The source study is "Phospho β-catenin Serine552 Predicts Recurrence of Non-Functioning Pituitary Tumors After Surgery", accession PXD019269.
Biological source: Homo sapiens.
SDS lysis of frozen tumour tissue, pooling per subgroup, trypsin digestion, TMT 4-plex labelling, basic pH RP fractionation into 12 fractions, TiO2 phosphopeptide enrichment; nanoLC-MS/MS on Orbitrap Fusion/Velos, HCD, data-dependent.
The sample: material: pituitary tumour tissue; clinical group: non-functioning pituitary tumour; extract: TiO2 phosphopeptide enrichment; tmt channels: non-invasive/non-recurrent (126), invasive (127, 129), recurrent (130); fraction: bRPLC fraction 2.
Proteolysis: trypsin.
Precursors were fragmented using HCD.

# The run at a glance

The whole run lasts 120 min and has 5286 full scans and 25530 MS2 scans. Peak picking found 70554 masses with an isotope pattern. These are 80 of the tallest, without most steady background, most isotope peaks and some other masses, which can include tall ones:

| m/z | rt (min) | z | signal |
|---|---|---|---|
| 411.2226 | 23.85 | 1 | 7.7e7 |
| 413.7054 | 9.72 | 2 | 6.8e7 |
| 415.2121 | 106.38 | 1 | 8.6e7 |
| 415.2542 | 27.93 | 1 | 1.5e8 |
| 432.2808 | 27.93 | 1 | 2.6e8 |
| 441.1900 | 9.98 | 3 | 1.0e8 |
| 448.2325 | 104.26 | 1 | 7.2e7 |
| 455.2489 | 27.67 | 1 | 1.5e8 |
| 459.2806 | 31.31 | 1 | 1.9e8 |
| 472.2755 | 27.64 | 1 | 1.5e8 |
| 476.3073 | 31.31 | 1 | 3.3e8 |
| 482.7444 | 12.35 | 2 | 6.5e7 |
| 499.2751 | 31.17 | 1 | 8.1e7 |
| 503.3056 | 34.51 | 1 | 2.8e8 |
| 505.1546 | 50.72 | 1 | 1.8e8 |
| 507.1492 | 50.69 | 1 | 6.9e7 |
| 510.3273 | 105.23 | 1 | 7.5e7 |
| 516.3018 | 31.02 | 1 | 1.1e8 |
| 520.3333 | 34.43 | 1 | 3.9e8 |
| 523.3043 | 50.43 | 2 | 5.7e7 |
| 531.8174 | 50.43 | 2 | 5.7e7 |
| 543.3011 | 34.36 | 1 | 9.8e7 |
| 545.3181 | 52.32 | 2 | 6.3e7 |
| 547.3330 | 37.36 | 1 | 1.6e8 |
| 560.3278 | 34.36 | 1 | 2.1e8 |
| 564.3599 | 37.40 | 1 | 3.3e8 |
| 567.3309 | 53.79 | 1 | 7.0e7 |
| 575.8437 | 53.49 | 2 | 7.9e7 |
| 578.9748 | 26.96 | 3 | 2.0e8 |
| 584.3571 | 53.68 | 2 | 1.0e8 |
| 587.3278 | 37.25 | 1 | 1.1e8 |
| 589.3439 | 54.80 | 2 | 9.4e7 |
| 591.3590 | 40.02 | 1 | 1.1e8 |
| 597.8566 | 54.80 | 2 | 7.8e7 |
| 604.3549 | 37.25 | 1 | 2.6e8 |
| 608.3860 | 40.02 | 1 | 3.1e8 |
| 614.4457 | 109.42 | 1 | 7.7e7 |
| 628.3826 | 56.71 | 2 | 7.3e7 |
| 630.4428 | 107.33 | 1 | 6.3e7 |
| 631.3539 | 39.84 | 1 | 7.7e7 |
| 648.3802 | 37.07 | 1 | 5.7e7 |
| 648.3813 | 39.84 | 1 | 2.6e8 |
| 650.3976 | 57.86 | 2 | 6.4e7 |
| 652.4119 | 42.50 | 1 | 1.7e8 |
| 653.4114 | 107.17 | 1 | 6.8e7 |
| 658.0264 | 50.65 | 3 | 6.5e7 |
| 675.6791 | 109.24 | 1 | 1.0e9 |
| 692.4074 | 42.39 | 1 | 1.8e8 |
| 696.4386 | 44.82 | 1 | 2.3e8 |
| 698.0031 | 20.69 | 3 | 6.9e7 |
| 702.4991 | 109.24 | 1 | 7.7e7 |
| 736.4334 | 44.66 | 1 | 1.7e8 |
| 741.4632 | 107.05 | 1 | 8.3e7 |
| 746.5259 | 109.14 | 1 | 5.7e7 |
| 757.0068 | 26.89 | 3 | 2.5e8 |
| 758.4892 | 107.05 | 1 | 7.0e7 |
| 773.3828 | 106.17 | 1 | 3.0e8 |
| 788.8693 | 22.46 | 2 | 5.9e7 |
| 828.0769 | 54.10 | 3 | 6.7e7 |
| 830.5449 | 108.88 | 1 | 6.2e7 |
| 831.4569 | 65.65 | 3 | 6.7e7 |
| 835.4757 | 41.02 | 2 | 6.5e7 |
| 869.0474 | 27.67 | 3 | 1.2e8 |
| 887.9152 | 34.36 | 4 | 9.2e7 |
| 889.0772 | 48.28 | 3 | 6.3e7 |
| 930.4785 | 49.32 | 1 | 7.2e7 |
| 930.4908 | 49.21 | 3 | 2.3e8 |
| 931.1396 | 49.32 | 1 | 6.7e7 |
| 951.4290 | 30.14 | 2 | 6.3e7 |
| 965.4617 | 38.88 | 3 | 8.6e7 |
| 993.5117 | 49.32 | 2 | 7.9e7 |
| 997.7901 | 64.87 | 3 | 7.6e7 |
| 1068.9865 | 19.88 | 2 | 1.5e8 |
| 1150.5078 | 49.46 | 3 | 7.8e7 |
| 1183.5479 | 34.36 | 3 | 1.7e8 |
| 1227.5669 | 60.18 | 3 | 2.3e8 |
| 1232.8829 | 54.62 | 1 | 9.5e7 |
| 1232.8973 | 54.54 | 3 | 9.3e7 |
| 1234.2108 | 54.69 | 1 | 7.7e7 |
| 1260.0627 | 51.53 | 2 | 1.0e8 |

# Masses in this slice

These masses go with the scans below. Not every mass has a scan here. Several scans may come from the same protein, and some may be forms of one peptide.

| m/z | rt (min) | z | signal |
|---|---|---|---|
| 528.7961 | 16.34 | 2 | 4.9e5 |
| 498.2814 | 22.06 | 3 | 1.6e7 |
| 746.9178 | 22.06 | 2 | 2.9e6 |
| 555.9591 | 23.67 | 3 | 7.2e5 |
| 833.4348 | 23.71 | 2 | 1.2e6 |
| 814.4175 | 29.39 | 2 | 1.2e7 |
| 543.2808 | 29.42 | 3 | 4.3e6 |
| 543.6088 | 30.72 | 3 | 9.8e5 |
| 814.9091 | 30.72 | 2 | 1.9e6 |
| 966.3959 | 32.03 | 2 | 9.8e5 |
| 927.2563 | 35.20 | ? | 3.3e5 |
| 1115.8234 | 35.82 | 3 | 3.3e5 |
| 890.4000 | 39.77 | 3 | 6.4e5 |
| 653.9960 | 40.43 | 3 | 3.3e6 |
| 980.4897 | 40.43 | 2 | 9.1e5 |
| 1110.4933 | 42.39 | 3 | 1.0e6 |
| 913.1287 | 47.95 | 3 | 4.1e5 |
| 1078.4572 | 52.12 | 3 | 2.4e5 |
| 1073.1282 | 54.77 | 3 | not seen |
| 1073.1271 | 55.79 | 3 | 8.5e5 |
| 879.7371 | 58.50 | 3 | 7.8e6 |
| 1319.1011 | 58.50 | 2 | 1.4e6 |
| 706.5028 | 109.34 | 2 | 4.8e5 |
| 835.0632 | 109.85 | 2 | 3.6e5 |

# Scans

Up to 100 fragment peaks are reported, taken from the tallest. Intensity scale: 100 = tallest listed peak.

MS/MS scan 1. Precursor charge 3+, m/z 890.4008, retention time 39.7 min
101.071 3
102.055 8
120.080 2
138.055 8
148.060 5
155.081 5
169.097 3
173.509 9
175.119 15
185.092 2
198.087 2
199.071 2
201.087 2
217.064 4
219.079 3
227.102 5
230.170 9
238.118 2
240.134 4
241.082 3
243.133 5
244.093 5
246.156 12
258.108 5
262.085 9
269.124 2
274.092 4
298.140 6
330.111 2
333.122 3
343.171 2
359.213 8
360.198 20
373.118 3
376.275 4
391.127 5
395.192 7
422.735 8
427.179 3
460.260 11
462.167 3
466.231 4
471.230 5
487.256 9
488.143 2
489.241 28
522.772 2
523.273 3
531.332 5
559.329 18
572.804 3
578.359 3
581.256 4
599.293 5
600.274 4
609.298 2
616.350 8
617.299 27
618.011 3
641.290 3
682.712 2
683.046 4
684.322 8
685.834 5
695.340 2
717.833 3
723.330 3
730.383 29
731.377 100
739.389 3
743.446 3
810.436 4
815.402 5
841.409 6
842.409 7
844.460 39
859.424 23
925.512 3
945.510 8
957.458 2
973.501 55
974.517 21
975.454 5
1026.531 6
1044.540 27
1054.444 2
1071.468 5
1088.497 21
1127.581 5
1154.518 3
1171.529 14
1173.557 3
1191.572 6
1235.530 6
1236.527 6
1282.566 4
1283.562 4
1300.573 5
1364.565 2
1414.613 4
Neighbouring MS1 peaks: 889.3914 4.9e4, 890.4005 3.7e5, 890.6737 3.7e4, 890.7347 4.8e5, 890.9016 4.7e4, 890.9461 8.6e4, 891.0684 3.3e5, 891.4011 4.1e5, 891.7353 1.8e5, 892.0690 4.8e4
Identified fragments: 175.119 -> y1, 246.156 -> y2, 360.198 -> y3, 489.241 -> y4, 617.299 -> y5, 730.383 -> y6, 859.424 -> y7, 1088.497 -> y9, 1235.530 -> y10, 1364.565 -> y11, 359.213 -> b1, 460.260 -> b2, 559.329 -> b3, 616.350 -> b4, 731.377 -> b5, 844.460 -> b6, 973.501 -> b7, 1044.540 -> b8, 1191.572 -> b9, 343.171 -> y3-17, 471.230 -> y4-18, 599.293 -> y5-18, 600.274 -> y5-17, 841.409 -> y7-18, 1071.468 -> y9-17, 1171.529 -> y10-64, 1300.573 -> y11-64, 1414.613 -> y12-64, 1026.531 -> b8-18, 1127.581 -> b9-64, 1173.557 -> b9-18, 531.332 -> a3, 945.510 -> a7, 201.087 -> int. EA, 219.079 -> int. AM(+15.99), 243.133 -> int. LE, 244.093 -> int. NE, 258.108 -> int. QE, 262.085 -> int. M(+15.99)N, 333.122 -> int. AM(+15.99)N, 373.118 -> int. M(+15.99)NE-18, 391.127 -> int. M(+15.99)NE, 462.167 -> int. EAM(+15.99)N, 101.071 -> immonium Q, 102.055 -> immonium E, 230.170 -> cleaved tag, 1236.527 -> y10 isotope
Hits:
1. (+229.16)-ETVGDLEAM(+15.99)NEM(+15.99)NDELQENAR - 99%

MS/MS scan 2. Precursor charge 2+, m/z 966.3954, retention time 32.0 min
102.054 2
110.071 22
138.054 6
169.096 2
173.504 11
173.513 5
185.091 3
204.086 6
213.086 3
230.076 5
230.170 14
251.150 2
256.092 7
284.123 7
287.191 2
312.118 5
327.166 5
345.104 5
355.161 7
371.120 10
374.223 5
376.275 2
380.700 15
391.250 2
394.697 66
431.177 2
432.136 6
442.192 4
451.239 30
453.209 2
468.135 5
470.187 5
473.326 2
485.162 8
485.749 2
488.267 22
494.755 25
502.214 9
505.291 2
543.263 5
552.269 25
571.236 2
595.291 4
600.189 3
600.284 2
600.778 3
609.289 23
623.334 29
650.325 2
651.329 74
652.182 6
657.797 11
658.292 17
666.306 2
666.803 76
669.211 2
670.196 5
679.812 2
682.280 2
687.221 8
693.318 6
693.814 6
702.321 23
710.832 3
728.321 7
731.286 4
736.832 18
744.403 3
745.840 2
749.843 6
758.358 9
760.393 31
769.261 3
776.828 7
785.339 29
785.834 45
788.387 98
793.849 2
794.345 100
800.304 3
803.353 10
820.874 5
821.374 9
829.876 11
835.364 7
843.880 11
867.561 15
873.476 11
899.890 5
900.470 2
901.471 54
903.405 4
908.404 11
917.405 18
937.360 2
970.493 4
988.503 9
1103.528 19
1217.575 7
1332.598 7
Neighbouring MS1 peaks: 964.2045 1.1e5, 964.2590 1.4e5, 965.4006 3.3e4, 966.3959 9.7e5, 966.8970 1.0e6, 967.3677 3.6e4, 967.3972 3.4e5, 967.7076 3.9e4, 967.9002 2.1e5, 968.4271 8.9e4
Identified fragments: 600.189 -> y5, 287.191 -> b1, 374.223 -> b2, 488.267 -> b3, 651.329 -> b4, 788.387 -> b5, 901.471 -> b6, 988.503 -> b7, 494.755 -> b7(2+), 1103.528 -> b8, 552.269 -> b8(2+), 1217.575 -> b9, 609.289 -> b9(2+), 1332.598 -> b10, 666.803 -> b10(2+), 702.321 -> b11(2+), 431.177 -> y4-98, 502.214 -> y5-98, 731.286 -> y7-98, 970.493 -> b7-18, 485.749 -> b7-18(2+), 543.263 -> b8-18(2+), 600.284 -> b9-18(2+), 600.778 -> b9-17(2+), 657.797 -> b10-18(2+), 658.292 -> b10-17(2+), 693.318 -> b11-18(2+), 693.814 -> b11-17(2+), 736.832 -> b12-98(2+), 794.345 -> b13-98(2+), 843.880 -> b14-98(2+), 623.334 -> a4, 760.393 -> a5, 873.476 -> a6, 917.405 -> p-98(2+), 230.076 -> int. DN, 251.150 -> int. HL, 345.104 -> int. DND, 432.136 -> int. SDND, 453.209 -> int. HLSD, 102.054 -> immonium E, 110.071 -> immonium H, 230.170 -> cleaved tag
Hits:
1. (+229.16)-GSNYHLSDNDAS(+79.97)DVE - 99%

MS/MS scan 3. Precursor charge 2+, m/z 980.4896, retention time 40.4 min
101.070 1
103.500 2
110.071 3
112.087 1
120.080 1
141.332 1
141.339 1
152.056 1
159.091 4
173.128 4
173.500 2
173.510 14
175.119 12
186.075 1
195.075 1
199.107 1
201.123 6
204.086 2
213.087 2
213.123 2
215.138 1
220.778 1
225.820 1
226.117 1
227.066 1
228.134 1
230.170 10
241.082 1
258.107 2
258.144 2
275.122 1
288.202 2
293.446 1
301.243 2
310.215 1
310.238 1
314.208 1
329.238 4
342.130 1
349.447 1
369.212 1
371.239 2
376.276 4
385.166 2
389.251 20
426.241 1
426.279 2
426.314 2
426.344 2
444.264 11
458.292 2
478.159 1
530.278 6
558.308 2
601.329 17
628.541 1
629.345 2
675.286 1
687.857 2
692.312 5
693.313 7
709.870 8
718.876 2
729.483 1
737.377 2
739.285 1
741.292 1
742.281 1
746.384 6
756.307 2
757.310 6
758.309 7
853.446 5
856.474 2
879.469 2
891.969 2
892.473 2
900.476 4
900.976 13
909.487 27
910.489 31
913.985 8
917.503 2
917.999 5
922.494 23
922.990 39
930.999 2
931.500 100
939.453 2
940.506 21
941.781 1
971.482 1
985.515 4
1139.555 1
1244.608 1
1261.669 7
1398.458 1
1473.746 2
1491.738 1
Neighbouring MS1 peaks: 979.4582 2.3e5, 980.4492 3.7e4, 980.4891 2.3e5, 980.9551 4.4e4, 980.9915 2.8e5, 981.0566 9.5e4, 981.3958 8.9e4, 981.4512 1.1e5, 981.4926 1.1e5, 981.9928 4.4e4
Identified fragments: 175.119 -> y1, 288.202 -> y2, 389.251 -> y3, 601.329 -> y5, 329.238 -> b1, 444.264 -> b2, 558.308 -> b3, 371.239 -> y3-18, 709.870 -> y12-98(2+), 1261.669 -> b9-98, 1473.746 -> b11-98, 737.377 -> b11-98(2+), 301.243 -> a1, 931.500 -> p-98(2+), 971.482 -> p-18(2+), 112.087 -> immonium R-17, 230.170 -> cleaved tag
Hits:
1. (+229.16)-VDNLTYRTS(+79.97)PDTLR - 85%
2. (+229.16)-VDNLT(+79.97)YRTSPDTLR - 10%

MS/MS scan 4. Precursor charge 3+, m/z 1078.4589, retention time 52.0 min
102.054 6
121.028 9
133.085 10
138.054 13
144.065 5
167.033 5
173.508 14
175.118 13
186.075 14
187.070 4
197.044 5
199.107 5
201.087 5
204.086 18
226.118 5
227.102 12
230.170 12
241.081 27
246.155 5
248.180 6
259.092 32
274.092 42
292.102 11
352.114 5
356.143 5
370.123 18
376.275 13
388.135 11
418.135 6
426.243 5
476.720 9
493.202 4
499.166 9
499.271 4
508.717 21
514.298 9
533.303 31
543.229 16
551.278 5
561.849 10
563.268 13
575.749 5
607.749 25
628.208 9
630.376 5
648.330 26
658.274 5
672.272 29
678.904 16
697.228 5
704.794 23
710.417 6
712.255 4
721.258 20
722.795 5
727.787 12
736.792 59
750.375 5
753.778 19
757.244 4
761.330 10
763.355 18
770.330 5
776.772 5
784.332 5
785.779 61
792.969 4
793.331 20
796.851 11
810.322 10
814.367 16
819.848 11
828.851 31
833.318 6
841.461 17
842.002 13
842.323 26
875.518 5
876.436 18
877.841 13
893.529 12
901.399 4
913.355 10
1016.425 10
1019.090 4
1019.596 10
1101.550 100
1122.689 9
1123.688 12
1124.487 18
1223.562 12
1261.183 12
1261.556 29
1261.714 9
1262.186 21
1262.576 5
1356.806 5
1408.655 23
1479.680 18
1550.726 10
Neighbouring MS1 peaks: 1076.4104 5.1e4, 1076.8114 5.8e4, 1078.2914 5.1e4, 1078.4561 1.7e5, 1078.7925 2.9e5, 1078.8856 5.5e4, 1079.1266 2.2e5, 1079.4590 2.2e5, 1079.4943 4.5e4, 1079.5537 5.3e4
Identified fragments: 175.118 -> y1, 246.155 -> y2, 533.303 -> y5, 648.330 -> y6, 763.355 -> y7, 876.436 -> y8, 1101.550 -> y10, 551.278 -> y10(2+), 1408.655 -> y12, 1479.680 -> y13, 1550.726 -> y14, 563.268 -> b3, 814.367 -> b5, 901.399 -> b6, 1016.425 -> b7, 508.717 -> b7(2+), 721.258 -> b10(2+), 785.779 -> b11(2+), 842.323 -> b12(2+), 877.841 -> b13(2+), 913.355 -> b14(2+), 499.271 -> b3-64, 750.375 -> b5-64, 543.229 -> b8-98(2+), 607.749 -> b9-98(2+), 672.272 -> b10-98(2+), 712.255 -> b10-18(2+), 736.792 -> b11-98(2+), 776.772 -> b11-18(2+), 793.331 -> b12-98(2+), 833.318 -> b12-18(2+), 828.851 -> b13-98(2+), 226.118 -> int. PQ, 241.081 -> int. EE-18, 259.092 -> int. EE, 370.123 -> int. EEE-18, 388.135 -> int. EEE, 102.054 -> immonium E, 230.170 -> cleaved tag
Hits:
1. (+229.16)-AM(+15.99)DNHSDS(+79.97)EEELAAFC(+57.02)PQLDDSTVAR - 99%

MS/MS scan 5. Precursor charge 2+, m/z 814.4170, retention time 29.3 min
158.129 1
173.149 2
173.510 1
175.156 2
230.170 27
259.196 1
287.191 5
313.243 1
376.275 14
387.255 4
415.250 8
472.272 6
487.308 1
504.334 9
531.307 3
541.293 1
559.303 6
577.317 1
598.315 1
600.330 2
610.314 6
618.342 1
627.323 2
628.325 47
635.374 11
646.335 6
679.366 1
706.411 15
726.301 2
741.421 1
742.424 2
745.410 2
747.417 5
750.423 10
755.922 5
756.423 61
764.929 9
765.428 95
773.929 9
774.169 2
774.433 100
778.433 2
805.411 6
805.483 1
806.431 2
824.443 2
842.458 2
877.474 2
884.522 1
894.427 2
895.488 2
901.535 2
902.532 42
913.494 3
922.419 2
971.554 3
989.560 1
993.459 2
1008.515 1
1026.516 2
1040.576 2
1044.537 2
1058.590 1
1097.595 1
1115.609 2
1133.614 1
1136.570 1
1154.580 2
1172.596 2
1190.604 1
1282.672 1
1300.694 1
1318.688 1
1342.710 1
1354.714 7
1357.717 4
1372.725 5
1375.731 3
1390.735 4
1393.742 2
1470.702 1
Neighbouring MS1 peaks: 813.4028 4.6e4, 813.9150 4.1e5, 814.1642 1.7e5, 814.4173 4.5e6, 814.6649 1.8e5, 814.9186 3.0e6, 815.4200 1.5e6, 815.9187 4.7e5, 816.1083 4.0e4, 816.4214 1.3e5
Identified fragments: 376.275 -> y1, 504.334 -> y2, 635.374 -> y3, 706.411 -> y4, 805.483 -> y5, 902.532 -> y6, 287.191 -> b1, 415.250 -> b2, 472.272 -> b3, 559.303 -> b4, 726.301 -> b5, 922.419 -> b7, 993.459 -> b8, 487.308 -> y2-17, 618.342 -> y3-17, 971.554 -> y7-98, 1058.590 -> y8-98, 1115.609 -> y9-98, 541.293 -> b4-18, 628.325 -> b5-98, 824.443 -> b7-98, 895.488 -> b8-98, 1026.516 -> b9-98, 1154.580 -> b10-98, 259.196 -> a1, 387.255 -> a2, 531.307 -> a4, 894.427 -> a7, 765.428 -> p-98(2+), 805.411 -> p-18(2+), 230.170 -> cleaved tag
Hits:
1. (+229.16)-GQGSS(+79.97)PVAMQK(+229.16) - 95%

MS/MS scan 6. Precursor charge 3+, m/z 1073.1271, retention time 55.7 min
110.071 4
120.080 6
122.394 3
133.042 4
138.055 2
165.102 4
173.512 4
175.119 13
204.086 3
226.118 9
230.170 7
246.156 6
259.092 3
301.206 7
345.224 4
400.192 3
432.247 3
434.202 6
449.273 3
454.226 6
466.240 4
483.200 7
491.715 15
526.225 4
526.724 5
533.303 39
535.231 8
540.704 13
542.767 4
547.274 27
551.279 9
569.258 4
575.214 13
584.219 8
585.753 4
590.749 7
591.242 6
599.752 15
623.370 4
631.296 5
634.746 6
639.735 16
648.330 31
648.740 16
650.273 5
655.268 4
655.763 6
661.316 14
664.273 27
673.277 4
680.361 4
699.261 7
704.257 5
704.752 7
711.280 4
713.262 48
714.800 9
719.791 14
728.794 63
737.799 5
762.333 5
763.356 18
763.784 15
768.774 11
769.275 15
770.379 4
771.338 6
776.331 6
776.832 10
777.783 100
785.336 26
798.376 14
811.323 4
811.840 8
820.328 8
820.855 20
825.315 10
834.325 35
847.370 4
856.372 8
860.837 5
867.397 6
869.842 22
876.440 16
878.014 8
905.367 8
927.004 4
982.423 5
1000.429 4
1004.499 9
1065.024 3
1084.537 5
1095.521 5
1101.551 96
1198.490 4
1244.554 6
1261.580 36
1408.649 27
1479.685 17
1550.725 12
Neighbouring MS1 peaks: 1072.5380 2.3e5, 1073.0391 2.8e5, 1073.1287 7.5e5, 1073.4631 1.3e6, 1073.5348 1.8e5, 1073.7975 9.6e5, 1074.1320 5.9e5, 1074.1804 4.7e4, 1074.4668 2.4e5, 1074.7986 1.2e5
Compared with scan 4, the neutral mass is about 16.00 Da lighter. Shared peaks include that scan's y6, y7, y8, y10, y10(2+), y12, y13 and y14. Moved by the same mass, divided by the ion's charge: scan 4's b3 to 547.274, b5 to 798.376, b10(2+) to 713.262, b11(2+) to 777.783, b12(2+) to 834.325.
Identified fragments: 175.119 -> y1, 246.156 -> y2, 345.224 -> y3, 533.303 -> y5, 648.330 -> y6, 763.356 -> y7, 876.440 -> y8, 1004.499 -> y9, 1101.551 -> y10, 551.279 -> y10(2+), 1261.580 -> y11, 631.296 -> y11(2+), 1408.649 -> y12, 1479.685 -> y13, 1550.725 -> y14, 301.206 -> b1, 432.247 -> b2, 547.274 -> b3, 661.316 -> b4, 798.376 -> b5, 540.704 -> b7(2+), 584.219 -> b8(2+), 648.740 -> b9(2+), 713.262 -> b10(2+), 777.783 -> b11(2+), 834.325 -> b12(2+), 869.842 -> b13(2+), 905.367 -> b14(2+), 542.767 -> y10-17(2+), 1244.554 -> y11-17, 867.397 -> b6-98, 434.202 -> b6-98(2+), 982.423 -> b7-98, 491.715 -> b7-98(2+), 535.231 -> b8-98(2+), 575.214 -> b8-18(2+), 1198.490 -> b9-98, 599.752 -> b9-98(2+), 639.735 -> b9-18(2+), 664.273 -> b10-98(2+), 704.257 -> b10-18(2+), 704.752 -> b10-17(2+), 728.794 -> b11-98(2+), 768.774 -> b11-18(2+), 769.275 -> b11-17(2+), 785.336 -> b12-98(2+), 825.315 -> b12-18(2+), 820.855 -> b13-98(2+), 860.837 -> b13-18(2+), 856.372 -> b14-98(2+), 770.379 -> a5, 226.118 -> int. PQ, 259.092 -> int. EE, 454.226 -> int. PQLD, 569.258 -> int. PQLDD, 110.071 -> immonium H, 120.080 -> immonium F, 133.042 -> immonium C(cam), 230.170 -> cleaved tag
Hits:
1. (+229.16)-AMDNHS(+79.97)DSEEELAAFC(+57.02)PQLDDSTVAR - 99%

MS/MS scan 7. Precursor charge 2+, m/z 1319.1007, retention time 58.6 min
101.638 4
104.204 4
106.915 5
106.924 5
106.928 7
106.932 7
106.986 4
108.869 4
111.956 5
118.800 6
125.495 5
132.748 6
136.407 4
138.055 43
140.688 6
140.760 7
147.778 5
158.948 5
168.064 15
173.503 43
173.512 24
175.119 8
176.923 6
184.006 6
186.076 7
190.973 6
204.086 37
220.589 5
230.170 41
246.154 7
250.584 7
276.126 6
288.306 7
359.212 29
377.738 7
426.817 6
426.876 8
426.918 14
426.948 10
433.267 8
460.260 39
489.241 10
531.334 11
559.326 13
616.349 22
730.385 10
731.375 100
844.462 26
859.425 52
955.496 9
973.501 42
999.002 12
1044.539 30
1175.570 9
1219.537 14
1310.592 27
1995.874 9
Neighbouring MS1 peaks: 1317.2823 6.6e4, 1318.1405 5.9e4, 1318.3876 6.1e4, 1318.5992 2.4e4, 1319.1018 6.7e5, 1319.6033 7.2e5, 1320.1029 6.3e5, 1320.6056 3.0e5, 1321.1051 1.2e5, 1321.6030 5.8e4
Relative to scan 1, the neutral mass is about 31.99 Da lighter. The peaks in common include that scan's b6, b7, b8, y1, y2, y4, y6 and y7.
Identified fragments: 175.119 -> y1, 246.154 -> y2, 489.241 -> y4, 730.385 -> y6, 859.425 -> y7, 1219.537 -> y10, 359.212 -> b1, 460.260 -> b2, 559.326 -> b3, 616.349 -> b4, 731.375 -> b5, 844.462 -> b6, 973.501 -> b7, 1044.539 -> b8, 1175.570 -> b9, 955.496 -> b7-18, 531.334 -> a3, 1310.592 -> p-17(2+), 230.170 -> cleaved tag
Hits:
1. (+229.16)-ETVGDLEAMNEMNDELQENAR - 99%

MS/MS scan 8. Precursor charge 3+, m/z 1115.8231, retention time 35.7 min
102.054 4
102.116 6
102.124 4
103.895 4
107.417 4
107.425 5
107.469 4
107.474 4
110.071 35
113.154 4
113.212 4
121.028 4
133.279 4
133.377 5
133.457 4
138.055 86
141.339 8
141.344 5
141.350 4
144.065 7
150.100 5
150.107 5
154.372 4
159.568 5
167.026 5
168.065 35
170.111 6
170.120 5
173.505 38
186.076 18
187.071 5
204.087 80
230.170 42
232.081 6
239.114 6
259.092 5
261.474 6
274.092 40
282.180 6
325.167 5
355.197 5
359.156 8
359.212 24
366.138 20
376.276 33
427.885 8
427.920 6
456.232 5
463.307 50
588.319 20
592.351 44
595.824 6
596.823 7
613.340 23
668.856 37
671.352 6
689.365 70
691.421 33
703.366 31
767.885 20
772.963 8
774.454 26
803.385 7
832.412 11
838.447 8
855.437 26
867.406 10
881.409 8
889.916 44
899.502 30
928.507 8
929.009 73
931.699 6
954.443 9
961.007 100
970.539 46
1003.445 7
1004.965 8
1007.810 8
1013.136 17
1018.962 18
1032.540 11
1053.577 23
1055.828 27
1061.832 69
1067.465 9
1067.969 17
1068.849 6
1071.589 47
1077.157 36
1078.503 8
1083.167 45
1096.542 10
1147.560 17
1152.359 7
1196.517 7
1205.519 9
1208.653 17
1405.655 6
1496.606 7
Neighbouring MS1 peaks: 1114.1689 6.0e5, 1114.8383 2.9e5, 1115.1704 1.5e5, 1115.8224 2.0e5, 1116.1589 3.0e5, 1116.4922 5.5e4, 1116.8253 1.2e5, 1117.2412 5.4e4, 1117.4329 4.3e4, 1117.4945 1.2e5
Identified fragments: 376.276 -> y1, 463.307 -> y2, 592.351 -> y3, 691.421 -> y4, 838.447 -> y5, 1096.542 -> y7, 359.212 -> b1, 588.319 -> b3, 689.365 -> b4, 899.502 -> b6, 970.539 -> b7, 1071.589 -> b8, 1208.653 -> b9, 668.856 -> b10(2+), 881.409 -> b13(2+), 1003.445 -> b15(2+), 1067.969 -> b16(2+), 774.454 -> y5-64, 1032.540 -> y7-64, 1405.655 -> y10-64, 671.352 -> b4-18, 1053.577 -> b8-18, 595.824 -> b9-18(2+), 703.366 -> b11-98(2+), 767.885 -> b12-98(2+), 832.412 -> b13-98(2+), 889.916 -> b14-98(2+), 954.443 -> b15-98(2+), 1018.962 -> b16-98(2+), 1205.519 -> b19-98(2+), 1083.167 -> p-98(3+), 239.114 -> int. TH, 259.092 -> int. EE, 282.180 -> int. PLA, 102.054 -> immonium E, 110.071 -> immonium H, 230.170 -> cleaved tag
Hits:
1. (+229.16)-ETQTPLATHQS(+79.97)EEDEEDEEM(+15.99)VESK(+229.16) - 99%

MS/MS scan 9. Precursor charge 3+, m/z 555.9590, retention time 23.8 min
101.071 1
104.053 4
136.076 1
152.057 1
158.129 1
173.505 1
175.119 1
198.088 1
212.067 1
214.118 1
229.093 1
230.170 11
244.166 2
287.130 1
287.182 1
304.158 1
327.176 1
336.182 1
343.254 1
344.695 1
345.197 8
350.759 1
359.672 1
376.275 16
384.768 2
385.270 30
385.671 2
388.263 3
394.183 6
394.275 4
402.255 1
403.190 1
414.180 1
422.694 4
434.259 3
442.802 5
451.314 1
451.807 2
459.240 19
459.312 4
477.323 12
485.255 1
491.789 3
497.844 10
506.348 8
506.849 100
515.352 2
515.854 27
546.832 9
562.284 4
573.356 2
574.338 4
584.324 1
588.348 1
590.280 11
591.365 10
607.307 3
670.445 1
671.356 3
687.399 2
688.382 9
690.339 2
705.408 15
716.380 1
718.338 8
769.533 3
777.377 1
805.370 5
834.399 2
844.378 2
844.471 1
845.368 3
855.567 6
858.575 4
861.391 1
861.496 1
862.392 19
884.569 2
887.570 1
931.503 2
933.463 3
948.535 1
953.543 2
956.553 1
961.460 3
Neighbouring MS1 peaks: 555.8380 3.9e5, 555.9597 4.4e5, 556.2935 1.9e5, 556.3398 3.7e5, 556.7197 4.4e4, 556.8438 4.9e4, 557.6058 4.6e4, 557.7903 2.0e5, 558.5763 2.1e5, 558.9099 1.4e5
Identified fragments: 376.275 -> y1, 477.323 -> y2, 591.365 -> y3, 705.408 -> y4, 861.496 -> y6, 948.535 -> y7, 345.197 -> b1, 459.240 -> b2, 590.280 -> b3, 718.338 -> b4, 805.370 -> b5, 862.392 -> b6, 961.460 -> b7, 459.312 -> y2-18, 573.356 -> y3-18, 574.338 -> y3-17, 287.182 -> y3-18(2+), 687.399 -> y4-18, 688.382 -> y4-17, 344.695 -> y4-17(2+), 844.471 -> y6-17, 931.503 -> y7-17, 844.378 -> b6-18, 845.368 -> b6-17, 562.284 -> a3, 690.339 -> a4, 777.377 -> a5, 834.399 -> a6, 933.463 -> a7, 101.071 -> immonium Q, 104.053 -> immonium M, 230.170 -> cleaved tag
Hits:
1. (+229.16)-N(+0.98)NMQSGVNNTK(+229.16) - 95%

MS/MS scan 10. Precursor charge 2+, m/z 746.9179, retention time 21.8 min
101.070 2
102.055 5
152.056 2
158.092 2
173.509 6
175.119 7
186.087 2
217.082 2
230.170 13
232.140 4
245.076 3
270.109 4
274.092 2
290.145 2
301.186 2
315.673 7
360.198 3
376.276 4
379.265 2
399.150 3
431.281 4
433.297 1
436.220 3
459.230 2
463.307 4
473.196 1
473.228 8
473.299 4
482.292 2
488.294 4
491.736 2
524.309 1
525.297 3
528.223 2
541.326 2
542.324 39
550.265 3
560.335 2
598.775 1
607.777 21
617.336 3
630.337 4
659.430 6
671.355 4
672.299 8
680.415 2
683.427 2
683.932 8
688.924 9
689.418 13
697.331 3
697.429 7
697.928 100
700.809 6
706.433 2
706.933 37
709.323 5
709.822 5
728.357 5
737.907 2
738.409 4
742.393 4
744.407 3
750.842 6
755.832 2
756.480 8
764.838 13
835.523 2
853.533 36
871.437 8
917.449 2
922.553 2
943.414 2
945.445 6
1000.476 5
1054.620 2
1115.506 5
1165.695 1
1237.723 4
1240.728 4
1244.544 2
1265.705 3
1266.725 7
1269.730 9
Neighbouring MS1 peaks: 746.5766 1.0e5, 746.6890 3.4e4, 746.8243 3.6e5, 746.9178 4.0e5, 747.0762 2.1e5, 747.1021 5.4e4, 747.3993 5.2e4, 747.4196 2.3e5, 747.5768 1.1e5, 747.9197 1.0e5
Identified fragments: 376.276 -> y1, 463.307 -> y2, 659.430 -> y4, 756.480 -> y5, 853.533 -> y6, 473.299 -> b2, 835.523 -> y6-18, 922.553 -> y7-98, 542.324 -> b3-98, 697.928 -> p-98(2+), 737.907 -> p-18(2+), 738.409 -> p-17(2+), 230.170 -> cleaved tag
Hits:
1. (+229.16)-SRS(+79.97)PPPVSK(+229.16) - 99%

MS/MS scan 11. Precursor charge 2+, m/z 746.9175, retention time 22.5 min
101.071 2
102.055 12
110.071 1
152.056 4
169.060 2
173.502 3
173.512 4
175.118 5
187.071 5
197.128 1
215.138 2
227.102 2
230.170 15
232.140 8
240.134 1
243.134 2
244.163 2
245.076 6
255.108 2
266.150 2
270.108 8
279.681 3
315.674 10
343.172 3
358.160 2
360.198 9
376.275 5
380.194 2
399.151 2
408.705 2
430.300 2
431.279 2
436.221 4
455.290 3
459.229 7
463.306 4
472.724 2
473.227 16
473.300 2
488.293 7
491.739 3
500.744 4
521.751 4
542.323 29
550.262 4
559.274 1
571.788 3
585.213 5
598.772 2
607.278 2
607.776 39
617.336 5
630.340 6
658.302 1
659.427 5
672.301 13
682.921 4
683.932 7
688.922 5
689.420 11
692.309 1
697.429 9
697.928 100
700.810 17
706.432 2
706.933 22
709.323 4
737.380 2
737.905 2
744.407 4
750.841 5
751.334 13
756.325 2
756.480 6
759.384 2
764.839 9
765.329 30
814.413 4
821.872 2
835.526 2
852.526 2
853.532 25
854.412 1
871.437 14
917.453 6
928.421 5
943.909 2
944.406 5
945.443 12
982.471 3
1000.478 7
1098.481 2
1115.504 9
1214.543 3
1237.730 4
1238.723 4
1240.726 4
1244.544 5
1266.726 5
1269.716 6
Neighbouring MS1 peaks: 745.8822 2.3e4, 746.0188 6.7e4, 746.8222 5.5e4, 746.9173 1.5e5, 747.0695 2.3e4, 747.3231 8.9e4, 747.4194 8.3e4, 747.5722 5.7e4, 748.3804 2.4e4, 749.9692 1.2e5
The same precursor as scan 10. Shared peaks include scan 10's b2, y1, y2, y4, y5 and y6.
Identified fragments: 376.275 -> y1, 463.306 -> y2, 659.427 -> y4, 756.480 -> y5, 853.532 -> y6, 473.300 -> b2, 835.526 -> y6-18, 455.290 -> b2-18, 542.323 -> b3-98, 408.705 -> b5-18(2+), 697.928 -> p-98(2+), 737.905 -> p-18(2+), 230.170 -> cleaved tag
Hits:
1. (+229.16)-SRS(+79.97)PPPVSK(+229.16) - 98%

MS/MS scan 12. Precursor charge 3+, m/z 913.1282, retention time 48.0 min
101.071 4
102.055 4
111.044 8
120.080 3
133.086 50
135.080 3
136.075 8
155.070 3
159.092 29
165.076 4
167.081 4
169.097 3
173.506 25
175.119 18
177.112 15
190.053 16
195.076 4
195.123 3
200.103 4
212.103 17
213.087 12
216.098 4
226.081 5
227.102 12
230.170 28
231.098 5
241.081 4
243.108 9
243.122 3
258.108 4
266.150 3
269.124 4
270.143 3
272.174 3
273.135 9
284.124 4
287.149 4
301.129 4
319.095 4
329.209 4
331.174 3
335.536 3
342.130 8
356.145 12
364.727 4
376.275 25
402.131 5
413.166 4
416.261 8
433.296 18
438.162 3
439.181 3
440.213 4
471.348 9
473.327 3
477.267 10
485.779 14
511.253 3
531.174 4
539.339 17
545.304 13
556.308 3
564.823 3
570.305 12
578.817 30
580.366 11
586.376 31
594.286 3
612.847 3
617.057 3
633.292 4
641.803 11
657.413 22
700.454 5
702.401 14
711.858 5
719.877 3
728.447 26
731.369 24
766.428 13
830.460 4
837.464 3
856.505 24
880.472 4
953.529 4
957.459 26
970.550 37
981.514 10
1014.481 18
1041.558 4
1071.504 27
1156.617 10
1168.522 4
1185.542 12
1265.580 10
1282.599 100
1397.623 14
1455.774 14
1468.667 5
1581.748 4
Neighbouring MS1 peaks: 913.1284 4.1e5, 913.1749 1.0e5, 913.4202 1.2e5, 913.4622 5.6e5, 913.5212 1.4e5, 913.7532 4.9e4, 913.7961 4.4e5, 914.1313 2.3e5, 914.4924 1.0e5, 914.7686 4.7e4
Identified fragments: 175.119 -> y1, 416.261 -> y3, 545.304 -> y4, 731.369 -> y6, 957.459 -> y8, 1014.481 -> y9, 1071.504 -> y10, 1185.542 -> y11, 1282.599 -> y12, 641.803 -> y12(2+), 1397.623 -> y13, 1468.667 -> y14, 1581.748 -> y15, 471.348 -> b2, 586.376 -> b3, 657.413 -> b4, 329.209 -> b4(2+), 728.447 -> b5, 364.727 -> b5(2+), 856.505 -> b6, 970.550 -> b7, 485.779 -> b7(2+), 1156.617 -> b8, 578.817 -> b8(2+), 1455.774 -> b11, 1168.522 -> y11-17, 1265.580 -> y12-17, 633.292 -> y12-17(2+), 953.529 -> b7-17, 477.267 -> b7-17(2+), 570.305 -> b8-17(2+), 719.877 -> b11-17(2+), 700.454 -> a5, 200.103 -> int. AQ, 212.103 -> int. PN, 213.087 -> int. DP, 227.102 -> int. PE, 243.108 -> int. QN, 258.108 -> int. EQ, 269.124 -> int. PNG, 273.135 -> int. NW-28, 284.124 -> int. ADP, 301.129 -> int. NW, 413.166 -> int. PEGE, 101.071 -> immonium Q, 102.055 -> immonium E, 159.092 -> immonium W, 230.170 -> cleaved tag
Hits:
1. K(+229.16)IDAAQNWLADPNGGPEGEEQIR - 98%

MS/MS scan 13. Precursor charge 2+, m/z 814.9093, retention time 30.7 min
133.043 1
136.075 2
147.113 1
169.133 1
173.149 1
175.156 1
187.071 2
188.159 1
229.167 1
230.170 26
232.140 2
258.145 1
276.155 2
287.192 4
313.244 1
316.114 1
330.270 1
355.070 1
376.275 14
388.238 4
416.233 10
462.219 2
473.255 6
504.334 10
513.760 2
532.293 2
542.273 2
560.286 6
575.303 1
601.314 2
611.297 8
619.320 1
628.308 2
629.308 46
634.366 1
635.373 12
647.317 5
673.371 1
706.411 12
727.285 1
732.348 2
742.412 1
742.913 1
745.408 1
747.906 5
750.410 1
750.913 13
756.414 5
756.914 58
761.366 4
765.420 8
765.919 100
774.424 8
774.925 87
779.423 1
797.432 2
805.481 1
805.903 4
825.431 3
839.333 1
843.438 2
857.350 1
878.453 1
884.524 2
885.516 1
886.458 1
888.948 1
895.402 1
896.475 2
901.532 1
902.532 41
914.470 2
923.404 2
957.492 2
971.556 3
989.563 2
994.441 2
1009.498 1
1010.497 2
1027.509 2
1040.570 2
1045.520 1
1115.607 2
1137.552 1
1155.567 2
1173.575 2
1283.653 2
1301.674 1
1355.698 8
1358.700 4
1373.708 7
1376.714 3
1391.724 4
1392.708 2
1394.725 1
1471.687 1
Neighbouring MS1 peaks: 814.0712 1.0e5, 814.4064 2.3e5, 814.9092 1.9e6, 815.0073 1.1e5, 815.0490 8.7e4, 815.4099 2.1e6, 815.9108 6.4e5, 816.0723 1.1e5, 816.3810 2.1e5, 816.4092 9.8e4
Compared with scan 5, this peptide measures about 0.98 Da heavier. Shared peaks include scan 5's b1, y1, y2, y3, y4, y5 and y6. Shifted by that mass: that scan's b2 to 416.233, b3 to 473.255, b5 to 727.285, b7 to 923.404, b8 to 994.441.
Identified fragments: 376.275 -> y1, 504.334 -> y2, 635.373 -> y3, 706.411 -> y4, 805.481 -> y5, 902.532 -> y6, 989.563 -> y7, 287.192 -> b1, 416.233 -> b2, 473.255 -> b3, 727.285 -> b5, 923.404 -> b7, 994.441 -> b8, 971.556 -> y7-18, 1115.607 -> y9-98, 542.273 -> b4-98, 629.308 -> b5-98, 825.431 -> b7-98, 1027.509 -> b9-98, 1155.567 -> b10-98, 388.238 -> a2, 765.919 -> p-98(2+), 805.903 -> p-18(2+), 187.071 -> int. Q(+0.98)G, 230.170 -> cleaved tag
Hits:
1. (+229.16)-GQ(+0.98)GS(+79.97)SPVAMQK(+229.16) - 90%

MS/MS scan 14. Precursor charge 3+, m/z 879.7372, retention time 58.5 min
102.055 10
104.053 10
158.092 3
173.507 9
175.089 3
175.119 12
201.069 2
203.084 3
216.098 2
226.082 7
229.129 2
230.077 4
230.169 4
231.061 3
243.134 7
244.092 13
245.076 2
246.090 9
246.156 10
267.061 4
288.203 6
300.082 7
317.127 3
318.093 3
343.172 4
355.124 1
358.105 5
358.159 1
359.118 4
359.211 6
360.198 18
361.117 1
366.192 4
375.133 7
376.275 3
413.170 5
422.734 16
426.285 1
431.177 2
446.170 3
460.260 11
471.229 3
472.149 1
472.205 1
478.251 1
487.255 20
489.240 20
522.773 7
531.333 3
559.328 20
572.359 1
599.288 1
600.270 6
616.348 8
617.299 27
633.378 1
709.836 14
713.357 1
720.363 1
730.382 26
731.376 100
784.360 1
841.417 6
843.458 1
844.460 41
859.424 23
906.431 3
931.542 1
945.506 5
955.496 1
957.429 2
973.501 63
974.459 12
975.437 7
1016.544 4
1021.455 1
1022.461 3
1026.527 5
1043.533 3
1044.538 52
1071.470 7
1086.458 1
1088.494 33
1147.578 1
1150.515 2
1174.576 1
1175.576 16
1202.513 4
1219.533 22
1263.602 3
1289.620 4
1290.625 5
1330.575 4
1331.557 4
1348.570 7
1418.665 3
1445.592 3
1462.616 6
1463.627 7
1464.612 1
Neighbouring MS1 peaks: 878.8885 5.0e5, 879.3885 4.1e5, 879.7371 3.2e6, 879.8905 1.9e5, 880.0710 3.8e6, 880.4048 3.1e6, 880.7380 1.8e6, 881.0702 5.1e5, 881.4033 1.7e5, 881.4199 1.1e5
Same neutral mass as scan 7, in a different charge state and at about the same time. The peaks in common include that scan's b8, b9, y1, y2, y4, y6, y7 and y10.
Identified fragments: 175.119 -> y1, 246.156 -> y2, 360.198 -> y3, 489.240 -> y4, 617.299 -> y5, 730.382 -> y6, 859.424 -> y7, 974.459 -> y8, 1088.494 -> y9, 1219.533 -> y10, 1348.570 -> y11, 1462.616 -> y12, 359.211 -> b1, 460.260 -> b2, 559.328 -> b3, 616.348 -> b4, 731.376 -> b5, 844.460 -> b6, 973.501 -> b7, 1044.538 -> b8, 1175.576 -> b9, 1289.620 -> b10, 1418.665 -> b11, 158.092 -> y1-17, 229.129 -> y2-17, 343.172 -> y3-17, 471.229 -> y4-18, 599.288 -> y5-18, 600.270 -> y5-17, 841.417 -> y7-18, 957.429 -> y8-17, 1071.470 -> y9-17, 1202.513 -> y10-17, 1330.575 -> y11-18, 1331.557 -> y11-17, 1445.592 -> y12-17, 955.496 -> b7-18, 1026.527 -> b8-18, 531.333 -> a3, 945.506 -> a7, 1016.544 -> a8, 1147.578 -> a9, 175.089 -> int. AM-28, 203.084 -> int. AM, 216.098 -> int. NE-28, 226.082 -> int. NE-18, 230.077 -> int. ND, 243.134 -> int. LE, 244.092 -> int. NE, 245.076 -> int. DE, 246.090 -> int. MN, 317.127 -> int. AMN, 358.159 -> int. DLE, 359.118 -> int. NDE, 361.117 -> int. MND, 375.133 -> int. MNE, 446.170 -> int. EAMN, 472.205 -> int. NDEL, 102.055 -> immonium E, 104.053 -> immonium M, 230.169 -> cleaved tag, 1290.625 -> b10 isotope, 1463.627 -> y12 isotope
Hits:
1. (+229.16)-ETVGDLEAMNEMNDELQENAR - 99%

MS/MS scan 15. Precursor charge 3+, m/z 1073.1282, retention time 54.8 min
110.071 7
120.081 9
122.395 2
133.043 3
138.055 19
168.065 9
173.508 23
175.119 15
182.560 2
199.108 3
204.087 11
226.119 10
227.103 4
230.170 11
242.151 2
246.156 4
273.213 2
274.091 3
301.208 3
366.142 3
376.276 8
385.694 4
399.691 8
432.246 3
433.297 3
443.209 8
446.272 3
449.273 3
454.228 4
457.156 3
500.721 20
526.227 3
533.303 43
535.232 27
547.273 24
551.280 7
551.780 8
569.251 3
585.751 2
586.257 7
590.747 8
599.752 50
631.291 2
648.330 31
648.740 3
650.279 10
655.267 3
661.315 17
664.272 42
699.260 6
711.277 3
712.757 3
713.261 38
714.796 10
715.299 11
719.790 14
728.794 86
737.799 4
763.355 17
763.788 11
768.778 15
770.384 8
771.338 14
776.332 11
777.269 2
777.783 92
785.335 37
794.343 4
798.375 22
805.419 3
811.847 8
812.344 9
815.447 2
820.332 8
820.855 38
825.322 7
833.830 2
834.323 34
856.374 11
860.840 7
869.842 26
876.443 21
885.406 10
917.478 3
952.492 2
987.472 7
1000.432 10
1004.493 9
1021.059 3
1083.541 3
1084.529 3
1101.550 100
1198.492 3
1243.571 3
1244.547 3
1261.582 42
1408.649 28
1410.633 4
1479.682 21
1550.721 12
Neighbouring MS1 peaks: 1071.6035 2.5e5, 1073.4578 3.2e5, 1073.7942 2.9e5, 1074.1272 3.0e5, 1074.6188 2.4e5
The same precursor as scan 6. A modification may sit on another residue here, which would move the fragments between the two sites. Shared peaks include scan 6's y9, y10, y10(2+), y11, y11(2+), y12, y13 and y14.
Identified fragments: 175.119 -> y1, 246.156 -> y2, 446.272 -> y4, 533.303 -> y5, 648.330 -> y6, 763.355 -> y7, 876.443 -> y8, 1004.493 -> y9, 1101.550 -> y10, 551.280 -> y10(2+), 1261.582 -> y11, 631.291 -> y11(2+), 1408.649 -> y12, 1479.682 -> y13, 1550.721 -> y14, 301.208 -> b1, 432.246 -> b2, 547.273 -> b3, 661.315 -> b4, 798.375 -> b5, 399.691 -> b5(2+), 885.406 -> b6, 443.209 -> b6(2+), 1000.432 -> b7, 500.721 -> b7(2+), 648.740 -> b9(2+), 713.261 -> b10(2+), 777.783 -> b11(2+), 834.323 -> b12(2+), 869.842 -> b13(2+), 987.472 -> y9-17, 1083.541 -> y10-18, 1084.529 -> y10-17, 1243.571 -> y11-18, 1244.547 -> y11-17, 535.232 -> b8-98(2+), 1198.492 -> b9-98, 599.752 -> b9-98(2+), 664.272 -> b10-98(2+), 728.794 -> b11-98(2+), 768.778 -> b11-18(2+), 785.335 -> b12-98(2+), 825.322 -> b12-18(2+), 820.855 -> b13-98(2+), 860.840 -> b13-18(2+), 856.374 -> b14-98(2+), 273.213 -> a1, 770.384 -> a5, 226.119 -> int. PQ, 242.151 -> int. QL, 454.228 -> int. PQLD, 569.251 -> int. PQLDD, 110.071 -> immonium H, 120.081 -> immonium F, 133.043 -> immonium C(cam), 230.170 -> cleaved tag, 551.780 -> y10(2+) isotope
Hits:
1. (+229.16)-AMDNHSDS(+79.97)EEELAAFC(+57.02)PQLDDSTVAR - 99%

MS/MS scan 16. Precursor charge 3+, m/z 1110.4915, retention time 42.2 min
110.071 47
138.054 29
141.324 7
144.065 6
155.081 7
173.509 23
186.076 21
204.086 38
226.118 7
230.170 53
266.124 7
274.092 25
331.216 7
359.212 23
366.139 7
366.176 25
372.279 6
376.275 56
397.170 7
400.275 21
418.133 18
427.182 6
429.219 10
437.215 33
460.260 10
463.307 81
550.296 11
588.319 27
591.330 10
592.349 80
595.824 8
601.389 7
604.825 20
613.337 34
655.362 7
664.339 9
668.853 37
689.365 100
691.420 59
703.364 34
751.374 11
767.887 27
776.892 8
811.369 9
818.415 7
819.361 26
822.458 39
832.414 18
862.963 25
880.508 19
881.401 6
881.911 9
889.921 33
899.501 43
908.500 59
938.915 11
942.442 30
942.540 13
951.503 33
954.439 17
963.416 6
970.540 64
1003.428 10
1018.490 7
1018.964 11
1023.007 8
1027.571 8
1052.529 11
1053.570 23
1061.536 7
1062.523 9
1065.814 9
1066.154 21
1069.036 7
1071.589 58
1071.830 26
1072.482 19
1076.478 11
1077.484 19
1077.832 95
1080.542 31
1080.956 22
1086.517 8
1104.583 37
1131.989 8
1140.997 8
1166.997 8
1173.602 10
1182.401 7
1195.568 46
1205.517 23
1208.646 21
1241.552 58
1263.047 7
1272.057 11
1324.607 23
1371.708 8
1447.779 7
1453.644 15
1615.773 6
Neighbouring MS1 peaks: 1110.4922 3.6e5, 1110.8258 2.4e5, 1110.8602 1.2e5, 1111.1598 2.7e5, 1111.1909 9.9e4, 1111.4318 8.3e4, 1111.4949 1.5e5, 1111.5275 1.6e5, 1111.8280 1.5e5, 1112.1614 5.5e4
Against scan 8, this peptide measures about 15.99 Da lighter. Shared peaks include scan 8's b9, b10(2+), b13(2+), b15(2+), y1, y2, y3 and y4. Moved by the same mass: scan 8's y5 to 822.458, y7 to 1080.542.
Identified fragments: 376.275 -> y1, 463.307 -> y2, 592.349 -> y3, 691.420 -> y4, 822.458 -> y5, 951.503 -> y6, 1080.542 -> y7, 1195.568 -> y8, 1324.607 -> y9, 1453.644 -> y10, 359.212 -> b1, 460.260 -> b2, 588.319 -> b3, 689.365 -> b4, 899.501 -> b6, 970.540 -> b7, 1071.589 -> b8, 1208.646 -> b9, 604.825 -> b9(2+), 668.853 -> b10(2+), 881.401 -> b13(2+), 938.915 -> b14(2+), 1003.428 -> b15(2+), 1062.523 -> y7-18, 1080.956 -> y16-98(2+), 1166.997 -> y18-98(2+), 1272.057 -> y20-98(2+), 1053.570 -> b8-18, 595.824 -> b9-18(2+), 703.364 -> b11-98(2+), 767.887 -> b12-98(2+), 832.414 -> b13-98(2+), 889.921 -> b14-98(2+), 954.439 -> b15-98(2+), 1018.964 -> b16-98(2+), 1076.478 -> b17-98(2+), 1140.997 -> b18-98(2+), 1205.517 -> b19-98(2+), 331.216 -> a1, 942.540 -> a7, 1077.832 -> p-98(3+), 266.124 -> int. HQ, 110.071 -> immonium H, 230.170 -> cleaved tag, 881.911 -> b13(2+) isotope
Hits:
1. (+229.16)-ETQTPLATHQS(+79.97)EEDEEDEEMVESK(+229.16) - 99%

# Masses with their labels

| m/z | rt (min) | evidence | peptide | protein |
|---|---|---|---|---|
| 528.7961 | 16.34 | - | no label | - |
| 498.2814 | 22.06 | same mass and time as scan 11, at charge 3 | (+229.16)-SRS(+79.97)PPPVSK(+229.16) | SRSF2 |
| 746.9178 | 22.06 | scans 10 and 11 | (+229.16)-SRS(+79.97)PPPVSK(+229.16) | SRSF2 |
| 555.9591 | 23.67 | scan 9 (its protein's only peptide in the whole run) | (+229.16)-N(+0.98)NMQSGVNNTK(+229.16) | NDUFS4 (rests on one peptide) |
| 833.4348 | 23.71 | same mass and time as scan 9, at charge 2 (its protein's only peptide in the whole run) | (+229.16)-N(+0.98)NMQSGVNNTK(+229.16) | NDUFS4 (rests on one peptide) |
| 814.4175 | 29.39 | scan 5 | (+229.16)-GQGSS(+79.97)PVAMQK(+229.16) | VCL |
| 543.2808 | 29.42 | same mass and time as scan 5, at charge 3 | (+229.16)-GQGSS(+79.97)PVAMQK(+229.16) | VCL |
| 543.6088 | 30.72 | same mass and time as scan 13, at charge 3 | (+229.16)-GQ(+0.98)GS(+79.97)SPVAMQK(+229.16) | VCL |
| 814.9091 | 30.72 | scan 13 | (+229.16)-GQ(+0.98)GS(+79.97)SPVAMQK(+229.16) | VCL |
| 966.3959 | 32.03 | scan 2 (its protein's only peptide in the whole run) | (+229.16)-GSNYHLSDNDAS(+79.97)DVE | SLC2A13 (rests on one peptide) |
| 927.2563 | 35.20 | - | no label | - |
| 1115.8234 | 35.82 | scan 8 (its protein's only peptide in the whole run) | (+229.16)-ETQTPLATHQS(+79.97)EEDEEDEEM(+15.99)VESK(+229.16) | DYNC1I1 (rests on one peptide) |
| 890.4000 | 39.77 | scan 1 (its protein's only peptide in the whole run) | (+229.16)-ETVGDLEAM(+15.99)NEM(+15.99)NDELQENAR | DCTN1 (rests on one peptide) |
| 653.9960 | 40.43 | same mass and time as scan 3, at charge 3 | (+229.16)-VDNLTYRTS(+79.97)PDTLR (site uncertain) | SRSF2 |
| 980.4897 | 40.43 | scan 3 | (+229.16)-VDNLTYRTS(+79.97)PDTLR (site uncertain) | SRSF2 |
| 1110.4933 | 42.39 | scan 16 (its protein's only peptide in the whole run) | (+229.16)-ETQTPLATHQS(+79.97)EEDEEDEEMVESK(+229.16) | DYNC1I1 (rests on one peptide) |
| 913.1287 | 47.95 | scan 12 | K(+229.16)IDAAQNWLADPNGGPEGEEQIR | VCL |
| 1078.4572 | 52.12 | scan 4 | (+229.16)-AM(+15.99)DNHSDS(+79.97)EEELAAFC(+57.02)PQLDDSTVAR | RETREG3 |
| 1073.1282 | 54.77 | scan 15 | (+229.16)-AMDNHSDS(+79.97)EEELAAFC(+57.02)PQLDDSTVAR | RETREG3 |
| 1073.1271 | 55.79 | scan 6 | (+229.16)-AMDNHS(+79.97)DSEEELAAFC(+57.02)PQLDDSTVAR | RETREG3 |
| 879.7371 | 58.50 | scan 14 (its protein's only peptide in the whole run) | (+229.16)-ETVGDLEAMNEMNDELQENAR | DCTN1 (rests on one peptide) |
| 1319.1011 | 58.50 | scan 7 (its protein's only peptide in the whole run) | (+229.16)-ETVGDLEAMNEMNDELQENAR | DCTN1 (rests on one peptide) |
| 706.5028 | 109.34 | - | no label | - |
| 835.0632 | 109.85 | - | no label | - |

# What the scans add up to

- Scans 3, 10 and 11: 2 peptides of Serine/arginine-rich splicing factor 2 (SRSF2, Q01130). These scans cover residues 18-31 and 189-197 of its 221 residues.
- Scans 5, 12 and 13: 2 peptides of Vinculin (VCL, P18206). These scans cover residues 342-352 and 387-409 of its 1134 residues.